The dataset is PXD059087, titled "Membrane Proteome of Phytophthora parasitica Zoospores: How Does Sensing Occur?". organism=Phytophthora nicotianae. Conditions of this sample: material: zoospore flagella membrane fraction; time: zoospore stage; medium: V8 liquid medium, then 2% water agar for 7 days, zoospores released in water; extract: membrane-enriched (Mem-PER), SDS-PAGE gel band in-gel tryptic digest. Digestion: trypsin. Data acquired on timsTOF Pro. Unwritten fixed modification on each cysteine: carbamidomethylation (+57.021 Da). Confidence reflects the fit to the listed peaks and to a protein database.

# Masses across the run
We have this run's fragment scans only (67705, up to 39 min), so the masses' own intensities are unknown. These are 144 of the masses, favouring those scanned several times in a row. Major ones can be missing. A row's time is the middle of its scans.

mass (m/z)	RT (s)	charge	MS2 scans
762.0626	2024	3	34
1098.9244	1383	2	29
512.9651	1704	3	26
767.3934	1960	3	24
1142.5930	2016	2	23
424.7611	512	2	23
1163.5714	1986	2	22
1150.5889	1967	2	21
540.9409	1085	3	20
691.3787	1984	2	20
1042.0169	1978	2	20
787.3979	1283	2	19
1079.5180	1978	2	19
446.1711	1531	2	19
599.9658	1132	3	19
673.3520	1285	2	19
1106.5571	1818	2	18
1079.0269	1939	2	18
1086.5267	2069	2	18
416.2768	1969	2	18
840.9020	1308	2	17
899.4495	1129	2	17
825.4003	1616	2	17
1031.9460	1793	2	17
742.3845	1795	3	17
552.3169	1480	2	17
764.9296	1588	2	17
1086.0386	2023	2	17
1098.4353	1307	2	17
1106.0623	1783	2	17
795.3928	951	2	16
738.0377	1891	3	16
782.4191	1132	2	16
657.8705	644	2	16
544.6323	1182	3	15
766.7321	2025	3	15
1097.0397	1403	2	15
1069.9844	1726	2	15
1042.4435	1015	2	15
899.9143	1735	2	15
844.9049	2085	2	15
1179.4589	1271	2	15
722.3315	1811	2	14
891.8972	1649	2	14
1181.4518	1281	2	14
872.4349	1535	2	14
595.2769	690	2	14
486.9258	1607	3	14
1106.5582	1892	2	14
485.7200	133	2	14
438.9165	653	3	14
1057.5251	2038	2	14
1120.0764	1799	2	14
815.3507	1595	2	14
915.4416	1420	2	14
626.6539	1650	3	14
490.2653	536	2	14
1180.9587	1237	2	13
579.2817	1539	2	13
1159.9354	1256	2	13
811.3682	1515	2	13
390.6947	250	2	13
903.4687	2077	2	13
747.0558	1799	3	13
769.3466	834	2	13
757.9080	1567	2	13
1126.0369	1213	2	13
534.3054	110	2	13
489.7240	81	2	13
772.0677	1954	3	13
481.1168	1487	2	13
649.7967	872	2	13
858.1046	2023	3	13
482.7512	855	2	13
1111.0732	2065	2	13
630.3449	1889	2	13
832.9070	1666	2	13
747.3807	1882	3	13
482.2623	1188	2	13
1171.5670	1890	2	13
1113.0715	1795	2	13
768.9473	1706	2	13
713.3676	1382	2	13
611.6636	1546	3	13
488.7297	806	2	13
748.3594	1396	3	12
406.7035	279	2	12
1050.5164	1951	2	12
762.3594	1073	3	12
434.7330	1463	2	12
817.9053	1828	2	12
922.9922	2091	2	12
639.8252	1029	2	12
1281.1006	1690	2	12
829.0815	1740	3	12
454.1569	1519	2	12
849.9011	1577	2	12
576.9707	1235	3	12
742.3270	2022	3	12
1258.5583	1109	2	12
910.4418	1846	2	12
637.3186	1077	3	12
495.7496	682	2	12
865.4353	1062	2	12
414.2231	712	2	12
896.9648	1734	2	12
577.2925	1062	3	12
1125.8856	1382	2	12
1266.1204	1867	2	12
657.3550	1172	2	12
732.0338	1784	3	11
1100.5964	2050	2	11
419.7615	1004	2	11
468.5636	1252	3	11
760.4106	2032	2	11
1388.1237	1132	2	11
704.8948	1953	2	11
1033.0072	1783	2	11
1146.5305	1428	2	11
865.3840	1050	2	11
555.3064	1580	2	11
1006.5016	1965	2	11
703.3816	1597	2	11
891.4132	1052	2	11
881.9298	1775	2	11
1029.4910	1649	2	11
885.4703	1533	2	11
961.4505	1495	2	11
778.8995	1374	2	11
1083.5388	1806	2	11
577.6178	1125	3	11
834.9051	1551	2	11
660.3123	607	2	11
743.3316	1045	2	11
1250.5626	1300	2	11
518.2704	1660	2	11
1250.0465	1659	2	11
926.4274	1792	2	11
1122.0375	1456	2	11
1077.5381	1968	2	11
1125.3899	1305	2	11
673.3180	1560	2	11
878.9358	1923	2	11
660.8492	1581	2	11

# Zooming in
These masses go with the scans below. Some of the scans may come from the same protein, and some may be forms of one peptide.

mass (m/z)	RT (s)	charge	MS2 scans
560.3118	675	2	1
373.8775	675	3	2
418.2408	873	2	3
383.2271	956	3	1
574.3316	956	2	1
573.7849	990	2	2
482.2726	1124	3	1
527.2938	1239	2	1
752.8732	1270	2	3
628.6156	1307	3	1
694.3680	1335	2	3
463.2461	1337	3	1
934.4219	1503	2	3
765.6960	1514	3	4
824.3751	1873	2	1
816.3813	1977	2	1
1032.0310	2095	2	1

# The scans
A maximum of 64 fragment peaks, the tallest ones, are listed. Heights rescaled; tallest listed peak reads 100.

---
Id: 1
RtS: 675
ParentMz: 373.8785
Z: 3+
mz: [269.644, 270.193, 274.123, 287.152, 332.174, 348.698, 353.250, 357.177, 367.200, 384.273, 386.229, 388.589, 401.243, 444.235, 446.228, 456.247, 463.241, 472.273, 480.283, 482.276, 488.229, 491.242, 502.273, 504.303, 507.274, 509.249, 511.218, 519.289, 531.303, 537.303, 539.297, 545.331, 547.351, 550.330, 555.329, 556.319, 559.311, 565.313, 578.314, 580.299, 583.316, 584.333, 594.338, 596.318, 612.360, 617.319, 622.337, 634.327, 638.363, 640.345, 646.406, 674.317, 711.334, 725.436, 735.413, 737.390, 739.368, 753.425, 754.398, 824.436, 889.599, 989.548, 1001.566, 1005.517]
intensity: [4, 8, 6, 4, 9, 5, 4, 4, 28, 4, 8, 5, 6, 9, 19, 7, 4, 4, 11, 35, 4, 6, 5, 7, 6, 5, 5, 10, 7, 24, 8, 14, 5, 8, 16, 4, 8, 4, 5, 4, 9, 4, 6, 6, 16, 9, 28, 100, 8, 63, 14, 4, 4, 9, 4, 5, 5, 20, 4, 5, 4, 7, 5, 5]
Suggested sequence: LRPDTGLYGK
Confidence: near certain, 99%
Protein: a variant or close relative of Elongation factor 1-gamma (L916_06090, W2JAA6)
Assignments: 270.193 -> b2; 367.200 -> y3; 480.283 -> y4; 482.276 -> b4; 537.303 -> y5; 555.329 -> a5; 565.313 -> b5-H2O; 583.316 -> b5; 622.337 -> b6-H2O; 638.363 -> y6; 640.345 -> b6; 725.436 -> a7; 735.413 -> b7-H2O; 753.425 -> b7

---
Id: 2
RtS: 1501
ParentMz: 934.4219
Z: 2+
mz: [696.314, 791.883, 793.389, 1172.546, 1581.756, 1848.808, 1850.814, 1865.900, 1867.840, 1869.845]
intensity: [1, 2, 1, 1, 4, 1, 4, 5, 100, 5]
Suggested sequence: HMIEANPDAEYYTWK
Confidence: toss-up, 60%
Protein: Elongation factor 1-gamma (L916_06090, W2JAA6), if the peptide is right
Assignments: 696.314 -> b6; 1172.546 -> y9; 1867.840 -> p

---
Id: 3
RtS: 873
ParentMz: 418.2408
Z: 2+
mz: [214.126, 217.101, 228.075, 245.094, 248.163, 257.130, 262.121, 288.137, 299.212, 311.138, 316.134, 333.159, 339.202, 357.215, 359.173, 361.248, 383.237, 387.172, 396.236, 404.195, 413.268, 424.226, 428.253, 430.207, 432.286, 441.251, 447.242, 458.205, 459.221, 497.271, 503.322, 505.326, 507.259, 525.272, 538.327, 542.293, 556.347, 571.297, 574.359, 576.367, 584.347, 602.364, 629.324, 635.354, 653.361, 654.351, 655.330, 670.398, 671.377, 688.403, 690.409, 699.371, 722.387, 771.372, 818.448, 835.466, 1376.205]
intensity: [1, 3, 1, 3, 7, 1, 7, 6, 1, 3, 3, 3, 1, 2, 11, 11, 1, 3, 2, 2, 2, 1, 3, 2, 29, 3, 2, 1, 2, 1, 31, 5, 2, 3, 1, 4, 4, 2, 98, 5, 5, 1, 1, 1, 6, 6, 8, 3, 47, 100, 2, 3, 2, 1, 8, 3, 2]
Suggested sequence: FNAAALTK
Confidence: near certain, 99%
Protein: Elongation factor 1-gamma (L916_06090, W2JAA6)
Assignments: 245.094 -> b2-NH3; 248.163 -> y2; 262.121 -> b2; 316.134 -> b3-NH3; 333.159 -> b3; 357.215 -> internal-AALT; 361.248 -> y3; 387.172 -> b4-NH3; 404.195 -> b4; 432.286 -> y4; 458.205 -> b5-NH3; 503.322 -> y5; 556.347 -> y6-H2O; 571.297 -> b6-NH3; 574.359 -> y6; 670.398 -> y7-H2O; 671.377 -> y7-NH3; 688.403 -> y7

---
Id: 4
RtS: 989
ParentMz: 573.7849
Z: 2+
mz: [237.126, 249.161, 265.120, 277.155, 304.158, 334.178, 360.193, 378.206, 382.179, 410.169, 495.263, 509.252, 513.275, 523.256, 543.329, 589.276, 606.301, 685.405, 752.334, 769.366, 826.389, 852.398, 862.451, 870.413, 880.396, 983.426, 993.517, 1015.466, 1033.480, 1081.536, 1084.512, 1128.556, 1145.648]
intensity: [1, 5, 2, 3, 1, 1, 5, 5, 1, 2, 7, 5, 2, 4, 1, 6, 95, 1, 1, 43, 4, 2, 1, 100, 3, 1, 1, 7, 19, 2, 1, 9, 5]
Suggested sequence: LYTYPGNYR
Confidence: near certain, 99%
Protein: Elongation factor 1-gamma (L916_06090, W2JAA6)
Assignments: 237.126 -> internal-YT-CO; 249.161 -> a2; 265.120 -> internal-YT; 277.155 -> b2; 360.193 -> b3-H2O; 378.206 -> b3; 509.252 -> y4; 523.256 -> b4-H2O; 589.276 -> y5-NH3; 606.301 -> y5; 752.334 -> y6-NH3; 769.366 -> y6; 852.398 -> y7-H2O; 870.413 -> y7; 1015.466 -> y8-H2O; 1033.480 -> y8

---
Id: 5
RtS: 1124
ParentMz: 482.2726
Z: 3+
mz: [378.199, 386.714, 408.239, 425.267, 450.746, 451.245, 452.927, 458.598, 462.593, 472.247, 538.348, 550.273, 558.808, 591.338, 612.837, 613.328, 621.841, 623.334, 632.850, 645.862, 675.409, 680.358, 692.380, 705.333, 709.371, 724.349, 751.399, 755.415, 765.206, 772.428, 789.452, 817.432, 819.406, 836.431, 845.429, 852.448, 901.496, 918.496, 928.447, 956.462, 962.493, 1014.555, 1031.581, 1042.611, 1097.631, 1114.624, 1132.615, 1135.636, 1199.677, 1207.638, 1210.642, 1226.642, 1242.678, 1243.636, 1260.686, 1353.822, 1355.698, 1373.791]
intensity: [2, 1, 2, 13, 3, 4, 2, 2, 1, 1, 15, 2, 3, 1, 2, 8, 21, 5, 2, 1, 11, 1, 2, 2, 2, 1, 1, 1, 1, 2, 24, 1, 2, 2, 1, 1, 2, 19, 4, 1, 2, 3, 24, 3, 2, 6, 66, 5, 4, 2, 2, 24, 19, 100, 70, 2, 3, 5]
Suggested sequence: ALQTLENHLHLR
Confidence: near certain, 99%
Protein: Elongation factor 1-gamma (L916_06090, W2JAA6)
Assignments: 386.714 -> y6-NH3²⁺; 408.239 -> y3-NH3; 425.267 -> y3; 450.746 -> y7-H2O²⁺; 458.598 -> y11³⁺; 538.348 -> y4; 621.841 -> y10-H2O²⁺; 675.409 -> y5; 772.428 -> y6-NH3; 789.452 -> y6; 918.496 -> y7; 1014.555 -> y8-NH3; 1031.581 -> y8; 1114.624 -> y9-H2O; 1132.615 -> y9; 1242.678 -> y10-H2O; 1260.686 -> y10

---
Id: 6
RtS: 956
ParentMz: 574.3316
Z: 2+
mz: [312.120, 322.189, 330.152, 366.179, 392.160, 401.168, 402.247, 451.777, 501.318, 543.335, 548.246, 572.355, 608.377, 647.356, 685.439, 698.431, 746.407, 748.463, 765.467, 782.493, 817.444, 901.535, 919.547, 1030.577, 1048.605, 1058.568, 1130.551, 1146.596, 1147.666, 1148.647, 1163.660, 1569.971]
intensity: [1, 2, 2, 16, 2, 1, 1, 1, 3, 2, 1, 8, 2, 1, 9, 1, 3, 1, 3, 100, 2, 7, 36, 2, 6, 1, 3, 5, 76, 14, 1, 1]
Suggested sequence: VEHPLAVLNR
Confidence: near certain, 99%
Protein: Elongation factor 1-gamma (L916_06090, W2JAA6)
Assignments: 366.179 -> b3; 402.247 -> y3; 501.318 -> y4; 572.355 -> y5; 608.377 -> internal-PLAVLN; 647.356 -> b6; 685.439 -> y6; 765.467 -> y7-NH3; 782.493 -> y7; 919.547 -> y8; 1030.577 -> y9-H2O; 1048.605 -> y9; 1147.666 -> p

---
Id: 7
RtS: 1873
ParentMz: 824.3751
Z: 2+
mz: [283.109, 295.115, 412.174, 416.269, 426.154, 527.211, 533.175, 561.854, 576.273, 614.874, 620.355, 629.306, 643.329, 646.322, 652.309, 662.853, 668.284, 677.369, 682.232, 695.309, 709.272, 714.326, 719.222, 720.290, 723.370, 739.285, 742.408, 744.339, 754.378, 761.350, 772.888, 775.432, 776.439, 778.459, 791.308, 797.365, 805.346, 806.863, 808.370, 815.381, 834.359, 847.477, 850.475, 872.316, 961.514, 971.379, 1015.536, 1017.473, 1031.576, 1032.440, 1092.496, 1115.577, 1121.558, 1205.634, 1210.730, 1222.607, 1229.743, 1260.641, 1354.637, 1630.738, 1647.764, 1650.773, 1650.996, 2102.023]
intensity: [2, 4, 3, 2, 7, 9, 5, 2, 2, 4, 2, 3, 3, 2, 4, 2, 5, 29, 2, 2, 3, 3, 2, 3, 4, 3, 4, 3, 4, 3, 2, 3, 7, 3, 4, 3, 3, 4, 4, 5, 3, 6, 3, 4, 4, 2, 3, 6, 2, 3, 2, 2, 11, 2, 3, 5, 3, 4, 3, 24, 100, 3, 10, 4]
Suggested sequence: M[Oxidation]FMTCNAVGGFLQR
Confidence: very likely, 90%
Alternative assignments: MFM[Oxidation]TCNAVGGFLQR (long shot, 5%)
Protein: Elongation factor 1-gamma (L916_06090, W2JAA6)
Assignments for the leading candidate: 295.115 -> b2; 416.269 -> y3; 426.154 -> b3; 527.211 -> b4; 620.355 -> y5; 677.369 -> y6; 776.439 -> y7; 815.381 -> p-H2O²⁺; 847.477 -> y8; 872.316 -> b7; 961.514 -> y9; 971.379 -> b8; 1121.558 -> y10; 1222.607 -> y11

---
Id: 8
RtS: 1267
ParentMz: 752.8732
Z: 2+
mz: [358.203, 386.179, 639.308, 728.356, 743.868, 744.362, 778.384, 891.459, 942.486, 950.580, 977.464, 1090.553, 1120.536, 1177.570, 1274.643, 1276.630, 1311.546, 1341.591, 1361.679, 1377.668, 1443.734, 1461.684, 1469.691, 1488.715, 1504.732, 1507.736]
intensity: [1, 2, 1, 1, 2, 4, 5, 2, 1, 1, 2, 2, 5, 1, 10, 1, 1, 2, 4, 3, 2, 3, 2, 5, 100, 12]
Suggested sequence: [Acetyl]-TSPSICHYGTLAR
Confidence: very likely, 90%
Protein: Uncharacterized protein (AM588_10001831, A0A0W8CWT3)
Assignments: 743.868 -> p-H2O²⁺; 744.362 -> p-NH3²⁺; 977.464 -> y8; 1090.553 -> y9; 1177.570 -> y10; 1274.643 -> y11; 1361.679 -> y12; 1504.732 -> p

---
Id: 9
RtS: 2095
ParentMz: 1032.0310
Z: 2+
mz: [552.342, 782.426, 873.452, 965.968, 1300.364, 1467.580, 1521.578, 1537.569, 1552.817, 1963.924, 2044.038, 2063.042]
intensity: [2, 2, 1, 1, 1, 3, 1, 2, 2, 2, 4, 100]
Suggested sequence: VPLLETEEGCIFESGAIAK
Confidence: toss-up, 60%
Protein: Elongation factor 1-gamma (L916_06090, W2JAA6), if the peptide is right
Assignments: 552.342 -> b5; 782.426 -> b7; 2063.042 -> p

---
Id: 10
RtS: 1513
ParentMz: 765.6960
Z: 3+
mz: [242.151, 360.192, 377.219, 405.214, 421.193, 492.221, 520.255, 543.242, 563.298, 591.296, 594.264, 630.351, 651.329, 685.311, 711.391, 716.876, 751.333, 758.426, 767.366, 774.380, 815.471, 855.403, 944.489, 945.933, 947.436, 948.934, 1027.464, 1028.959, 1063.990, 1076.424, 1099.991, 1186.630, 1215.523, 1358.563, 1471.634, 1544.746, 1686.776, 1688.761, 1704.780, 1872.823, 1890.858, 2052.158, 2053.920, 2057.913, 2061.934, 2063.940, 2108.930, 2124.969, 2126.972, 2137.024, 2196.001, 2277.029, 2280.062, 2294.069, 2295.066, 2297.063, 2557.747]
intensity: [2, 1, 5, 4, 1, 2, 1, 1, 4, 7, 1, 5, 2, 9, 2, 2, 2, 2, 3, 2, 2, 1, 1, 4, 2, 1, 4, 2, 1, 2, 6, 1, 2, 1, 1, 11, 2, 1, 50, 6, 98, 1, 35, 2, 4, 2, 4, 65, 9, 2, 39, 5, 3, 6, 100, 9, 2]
Suggested sequence: VAAYWCNEDELEGKPIADSK
Confidence: near certain, 99%
Protein: Elongation factor 1-gamma (L916_06090, W2JAA6)
Assignments: 242.151 -> b3; 377.219 -> a4; 405.214 -> b4; 563.298 -> a5; 591.296 -> b5; 630.351 -> y6; 651.329 -> y12²⁺; 685.311 -> y17³⁺; 751.333 -> b6; 815.471 -> y8; 944.489 -> y9; 945.933 -> y16²⁺; 1027.464 -> y17²⁺; 1186.630 -> y11; 1544.746 -> y14; 1686.776 -> y15-H2O; 1704.780 -> y15; 1872.823 -> y16-H2O; 1890.858 -> y16; 2053.920 -> y17; 2061.934 -> b18; 2124.969 -> y18; 2196.001 -> y19; 2295.066 -> p

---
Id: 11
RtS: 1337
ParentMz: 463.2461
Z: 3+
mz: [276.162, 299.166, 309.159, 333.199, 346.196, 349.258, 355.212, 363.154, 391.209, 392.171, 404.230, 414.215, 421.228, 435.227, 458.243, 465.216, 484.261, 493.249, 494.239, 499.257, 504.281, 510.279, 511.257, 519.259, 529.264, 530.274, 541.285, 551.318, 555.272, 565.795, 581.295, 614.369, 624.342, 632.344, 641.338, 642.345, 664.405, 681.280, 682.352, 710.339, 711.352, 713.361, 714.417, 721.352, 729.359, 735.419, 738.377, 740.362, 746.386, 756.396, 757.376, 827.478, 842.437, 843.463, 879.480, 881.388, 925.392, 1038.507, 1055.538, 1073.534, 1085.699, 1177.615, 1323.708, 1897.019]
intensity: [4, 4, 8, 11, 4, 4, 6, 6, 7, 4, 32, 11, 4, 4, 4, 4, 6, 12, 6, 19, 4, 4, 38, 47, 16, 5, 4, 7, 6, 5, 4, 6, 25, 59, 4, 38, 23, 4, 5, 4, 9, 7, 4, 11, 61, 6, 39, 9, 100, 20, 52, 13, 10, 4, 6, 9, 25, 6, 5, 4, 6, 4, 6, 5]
Suggested sequence: EKPSSLNLDAWK
Confidence: near certain, 99%
Protein: Elongation factor 1-gamma (L916_06090, W2JAA6)
Assignments: 404.230 -> y3; 421.228 -> y7-H2O²⁺; 511.257 -> b5-H2O; 519.259 -> y4; 529.264 -> b5; 565.795 -> y10²⁺; 624.342 -> b6-H2O; 632.344 -> y5; 642.345 -> b6; 729.359 -> y6-NH3; 738.377 -> b7-H2O; 746.386 -> y6; 756.396 -> b7; 842.437 -> y7-NH3; 1038.507 -> b10-NH3; 1055.538 -> b10

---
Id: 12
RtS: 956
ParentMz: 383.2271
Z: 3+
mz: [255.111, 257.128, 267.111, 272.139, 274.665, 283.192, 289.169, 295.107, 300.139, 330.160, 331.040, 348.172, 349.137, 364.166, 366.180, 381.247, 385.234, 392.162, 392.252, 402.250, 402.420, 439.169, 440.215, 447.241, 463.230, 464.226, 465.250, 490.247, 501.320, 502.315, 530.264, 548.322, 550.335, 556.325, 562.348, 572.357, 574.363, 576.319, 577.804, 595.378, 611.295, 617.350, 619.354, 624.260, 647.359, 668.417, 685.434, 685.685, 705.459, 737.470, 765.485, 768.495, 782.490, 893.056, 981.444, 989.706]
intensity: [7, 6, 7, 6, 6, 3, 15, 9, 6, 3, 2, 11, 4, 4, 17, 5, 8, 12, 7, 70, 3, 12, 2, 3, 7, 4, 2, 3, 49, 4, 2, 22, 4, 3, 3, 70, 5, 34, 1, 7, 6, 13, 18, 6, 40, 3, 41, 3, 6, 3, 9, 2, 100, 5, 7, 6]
The same neutral mass as scan 6, in a different charge state and at about the same time. Shared peaks include scan 6's b3, b6, y3, y4, y5, y6 and y7.
Suggested sequence: VEHPLAVLNR
Confidence: near certain, 99%
Protein: Elongation factor 1-gamma (L916_06090, W2JAA6)
Assignments: 267.111 -> internal-EH; 272.139 -> y2-NH3; 289.169 -> y2; 348.172 -> b3-H2O; 364.166 -> internal-EHP; 366.180 -> b3; 402.250 -> y3; 463.230 -> b4; 501.320 -> y4; 548.322 -> a5; 572.357 -> y5; 576.319 -> b5; 647.359 -> b6; 668.417 -> y6-NH3; 685.434 -> y6; 782.490 -> y7

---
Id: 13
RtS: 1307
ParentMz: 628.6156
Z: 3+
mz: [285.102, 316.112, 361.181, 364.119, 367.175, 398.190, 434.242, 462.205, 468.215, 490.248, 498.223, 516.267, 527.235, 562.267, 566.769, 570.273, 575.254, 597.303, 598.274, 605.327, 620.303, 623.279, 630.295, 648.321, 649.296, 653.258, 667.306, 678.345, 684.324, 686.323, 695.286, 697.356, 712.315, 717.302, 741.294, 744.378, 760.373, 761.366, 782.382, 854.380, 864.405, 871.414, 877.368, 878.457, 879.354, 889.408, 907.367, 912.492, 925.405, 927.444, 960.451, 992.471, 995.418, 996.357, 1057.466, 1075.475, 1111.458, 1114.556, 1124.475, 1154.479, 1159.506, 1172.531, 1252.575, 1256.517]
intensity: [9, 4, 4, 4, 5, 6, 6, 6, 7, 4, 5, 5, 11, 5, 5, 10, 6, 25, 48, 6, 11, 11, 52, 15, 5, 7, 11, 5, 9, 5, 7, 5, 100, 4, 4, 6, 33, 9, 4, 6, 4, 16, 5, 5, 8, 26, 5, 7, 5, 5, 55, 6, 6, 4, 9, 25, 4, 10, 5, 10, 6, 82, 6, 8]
Suggested sequence: HM[Oxidation]IEANPDAEYYTWK
Confidence: near certain, 99%
Protein: Elongation factor 1-gamma (L916_06090, W2JAA6)
Assignments: 285.102 -> b2; 398.190 -> b3; 434.242 -> y3; 498.223 -> b9²⁺; 527.235 -> b4; 570.273 -> a5; 597.303 -> y4; 598.274 -> b5; 695.286 -> b6-NH3; 712.315 -> b6; 717.302 -> b12-NH3²⁺; 760.373 -> y5; 871.414 -> y6-H2O; 889.408 -> y6; 907.367 -> b8-NH3; 960.451 -> y7; 995.418 -> b9; 1057.466 -> y8-H2O; 1075.475 -> y8; 1124.475 -> b10; 1172.531 -> y9

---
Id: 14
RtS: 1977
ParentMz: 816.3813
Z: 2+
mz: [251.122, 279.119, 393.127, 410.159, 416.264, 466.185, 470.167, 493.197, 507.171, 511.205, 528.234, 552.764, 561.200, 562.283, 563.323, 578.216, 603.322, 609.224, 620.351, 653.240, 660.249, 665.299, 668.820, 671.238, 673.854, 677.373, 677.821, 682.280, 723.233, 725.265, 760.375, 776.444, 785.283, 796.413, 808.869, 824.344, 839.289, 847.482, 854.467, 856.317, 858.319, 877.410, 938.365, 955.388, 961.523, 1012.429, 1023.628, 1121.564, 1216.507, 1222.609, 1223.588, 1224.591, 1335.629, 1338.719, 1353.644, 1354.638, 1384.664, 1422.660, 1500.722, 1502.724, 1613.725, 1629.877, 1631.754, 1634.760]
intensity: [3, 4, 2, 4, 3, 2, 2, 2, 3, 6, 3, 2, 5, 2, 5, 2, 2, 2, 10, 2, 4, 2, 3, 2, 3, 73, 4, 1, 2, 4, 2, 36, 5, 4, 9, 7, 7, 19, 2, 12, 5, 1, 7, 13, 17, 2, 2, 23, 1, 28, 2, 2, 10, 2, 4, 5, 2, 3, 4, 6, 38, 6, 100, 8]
Against scan 7, the neutral mass is about 15.99 Da lighter. The peaks in common include scan 7's y3, y5, y6, y7, y8, y9, y10 and y11. Moved by the same mass: scan 7's b2 to 279.119, b3 to 410.159, b7 to 856.317, b8 to 955.388.
Suggested sequence: MFMTCNAVGGFLQR
Confidence: near certain, 99%
Protein: Elongation factor 1-gamma (L916_06090, W2JAA6)
Assignments: 251.122 -> a2; 279.119 -> b2; 393.127 -> internal-MTC; 410.159 -> b3; 416.264 -> y3; 493.197 -> b4-H2O; 507.171 -> internal-MTCN; 511.205 -> b4; 552.764 -> y10-NH3²⁺; 563.323 -> y4; 603.322 -> y5-NH3; 620.351 -> y5; 668.820 -> y12-NH3²⁺; 671.238 -> b5; 677.373 -> y6; 776.444 -> y7; 785.283 -> b6; 839.289 -> b7-NH3; 847.482 -> y8; 856.317 -> b7; 938.365 -> b8-NH3; 955.388 -> b8; 961.523 -> y9; 1121.564 -> y10; 1216.507 -> b11; 1222.609 -> y11; 1335.629 -> y12-H2O; 1353.644 -> y12; 1354.638 -> y12 13C; 1500.722 -> y13; 1631.754 -> p

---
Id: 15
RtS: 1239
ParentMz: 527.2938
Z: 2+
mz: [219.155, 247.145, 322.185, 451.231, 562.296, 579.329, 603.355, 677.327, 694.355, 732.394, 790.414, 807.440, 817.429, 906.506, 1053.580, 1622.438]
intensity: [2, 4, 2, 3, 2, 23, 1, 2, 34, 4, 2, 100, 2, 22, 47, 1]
Suggested sequence: FVLDKEFR
Confidence: near certain, 99%
Protein: Elongation factor 1-gamma (L916_06090, W2JAA6)
Assignments: 247.145 -> b2; 322.185 -> y2; 451.231 -> y3; 562.296 -> y4-NH3; 579.329 -> y4; 603.355 -> b5; 677.327 -> y5-NH3; 694.355 -> y5; 732.394 -> b6; 790.414 -> y6-NH3; 807.440 -> y6; 906.506 -> y7; 1053.580 -> p

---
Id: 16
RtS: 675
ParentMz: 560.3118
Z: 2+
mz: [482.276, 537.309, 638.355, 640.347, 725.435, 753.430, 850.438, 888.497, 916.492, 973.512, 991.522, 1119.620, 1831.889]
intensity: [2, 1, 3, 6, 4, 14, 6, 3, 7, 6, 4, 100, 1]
The same neutral mass as scan 1, at another charge and at about the same time. The peaks in common include scan 1's b4, b6, b7, y5 and y6.
Suggested sequence: LRPDTGLYGK
Confidence: near certain, 99%
Protein: a variant or close relative of Elongation factor 1-gamma (L916_06090, W2JAA6)
Assignments: 482.276 -> b4; 537.309 -> y5; 638.355 -> y6; 640.347 -> b6; 725.435 -> a7; 753.430 -> b7; 850.438 -> y8; 888.497 -> a8; 916.492 -> b8; 973.512 -> b9; 1119.620 -> p

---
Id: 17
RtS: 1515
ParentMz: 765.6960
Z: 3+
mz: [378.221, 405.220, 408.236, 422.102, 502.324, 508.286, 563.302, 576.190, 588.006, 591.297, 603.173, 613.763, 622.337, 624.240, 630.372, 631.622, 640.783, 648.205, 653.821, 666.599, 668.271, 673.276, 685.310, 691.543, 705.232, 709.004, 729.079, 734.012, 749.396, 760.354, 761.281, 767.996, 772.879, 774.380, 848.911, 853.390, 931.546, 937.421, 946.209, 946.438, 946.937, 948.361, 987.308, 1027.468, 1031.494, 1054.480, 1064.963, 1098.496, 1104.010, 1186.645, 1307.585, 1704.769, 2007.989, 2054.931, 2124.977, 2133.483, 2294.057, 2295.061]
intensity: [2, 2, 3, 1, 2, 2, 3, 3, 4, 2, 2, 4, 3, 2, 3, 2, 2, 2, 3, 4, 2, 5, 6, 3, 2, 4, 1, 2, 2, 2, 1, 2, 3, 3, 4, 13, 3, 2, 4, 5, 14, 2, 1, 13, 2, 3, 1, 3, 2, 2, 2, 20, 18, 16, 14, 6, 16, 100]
Same precursor as scan 10 and at about the same time. Recurring here: that scan's b4, b5, y11, y15, y17²⁺, y17³⁺ and y18.
Suggested sequence: VAAYWCNEDELEGKPIADSK
Confidence: very likely, 90%
Protein: Elongation factor 1-gamma (L916_06090, W2JAA6)
Assignments: 405.220 -> b4; 408.236 -> y8²⁺; 563.302 -> a5; 591.297 -> b5; 685.310 -> y17³⁺; 772.879 -> y14²⁺; 937.421 -> y16-NH3²⁺; 1027.468 -> y17²⁺; 1054.480 -> y18-NH3²⁺; 1098.496 -> y19²⁺; 1186.645 -> y11; 1704.769 -> y15; 2124.977 -> y18; 2295.061 -> p

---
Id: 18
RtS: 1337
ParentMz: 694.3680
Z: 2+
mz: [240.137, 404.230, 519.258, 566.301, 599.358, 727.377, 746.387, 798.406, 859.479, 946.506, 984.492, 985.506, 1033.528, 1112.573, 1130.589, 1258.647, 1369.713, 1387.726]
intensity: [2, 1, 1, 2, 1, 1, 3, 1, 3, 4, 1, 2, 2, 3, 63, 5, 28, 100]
The same neutral mass as scan 11, at another charge and at about the same time. Recurring here: that scan's y3, y4 and y6.
Suggested sequence: EKPSSLNLDAWK
Confidence: near certain, 99%
Protein: Elongation factor 1-gamma (L916_06090, W2JAA6)
Assignments: 240.137 -> b2-H2O; 404.230 -> y3; 519.258 -> y4; 746.387 -> y6; 859.479 -> y7; 946.506 -> y8; 984.492 -> b9; 1033.528 -> y9; 1112.573 -> y10-H2O; 1130.589 -> y10; 1387.726 -> p

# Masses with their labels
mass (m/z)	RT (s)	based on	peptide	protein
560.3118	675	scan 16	LRPDTGLYGK	a variant or close relative of Elongation factor 1-gamma (W2JAA6)
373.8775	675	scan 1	LRPDTGLYGK	a variant or close relative of Elongation factor 1-gamma (W2JAA6)
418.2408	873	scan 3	FNAAALTK	Elongation factor 1-gamma (W2JAA6)
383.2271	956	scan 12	VEHPLAVLNR	Elongation factor 1-gamma (W2JAA6)
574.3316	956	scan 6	VEHPLAVLNR	Elongation factor 1-gamma (W2JAA6)
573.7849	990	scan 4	LYTYPGNYR	Elongation factor 1-gamma (W2JAA6)
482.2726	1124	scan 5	ALQTLENHLHLR	Elongation factor 1-gamma (W2JAA6)
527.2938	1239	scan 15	FVLDKEFR	Elongation factor 1-gamma (W2JAA6)
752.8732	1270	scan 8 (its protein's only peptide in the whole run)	[Acetyl]-TSPSICHYGTLAR	Uncharacterized protein (A0A0W8CWT3) (rests on one peptide)
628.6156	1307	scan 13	HM[Oxidation]IEANPDAEYYTWK	Elongation factor 1-gamma (W2JAA6)
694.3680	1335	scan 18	EKPSSLNLDAWK	Elongation factor 1-gamma (W2JAA6)
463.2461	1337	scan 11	EKPSSLNLDAWK	Elongation factor 1-gamma (W2JAA6)
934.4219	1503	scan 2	HMIEANPDAEYYTWK (uncertain)	Elongation factor 1-gamma (W2JAA6), if the peptide is right
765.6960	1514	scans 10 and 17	VAAYWCNEDELEGKPIADSK	Elongation factor 1-gamma (W2JAA6)
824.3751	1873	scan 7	M[Oxidation]FMTCNAVGGFLQR (site uncertain)	Elongation factor 1-gamma (W2JAA6)
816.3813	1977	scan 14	MFMTCNAVGGFLQR	Elongation factor 1-gamma (W2JAA6)
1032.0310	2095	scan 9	VPLLETEEGCIFESGAIAK (uncertain)	Elongation factor 1-gamma (W2JAA6), if the peptide is right

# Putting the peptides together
- Scans 1, 3, 4, 5, 6, 7, 10, 11, 12, 13, 14, 15, 16, 17 and 18: 10 peptides of Elongation factor 1-gamma (L916_06090, W2JAA6) or of its close relatives. Scans 2 and 9 may belong here too.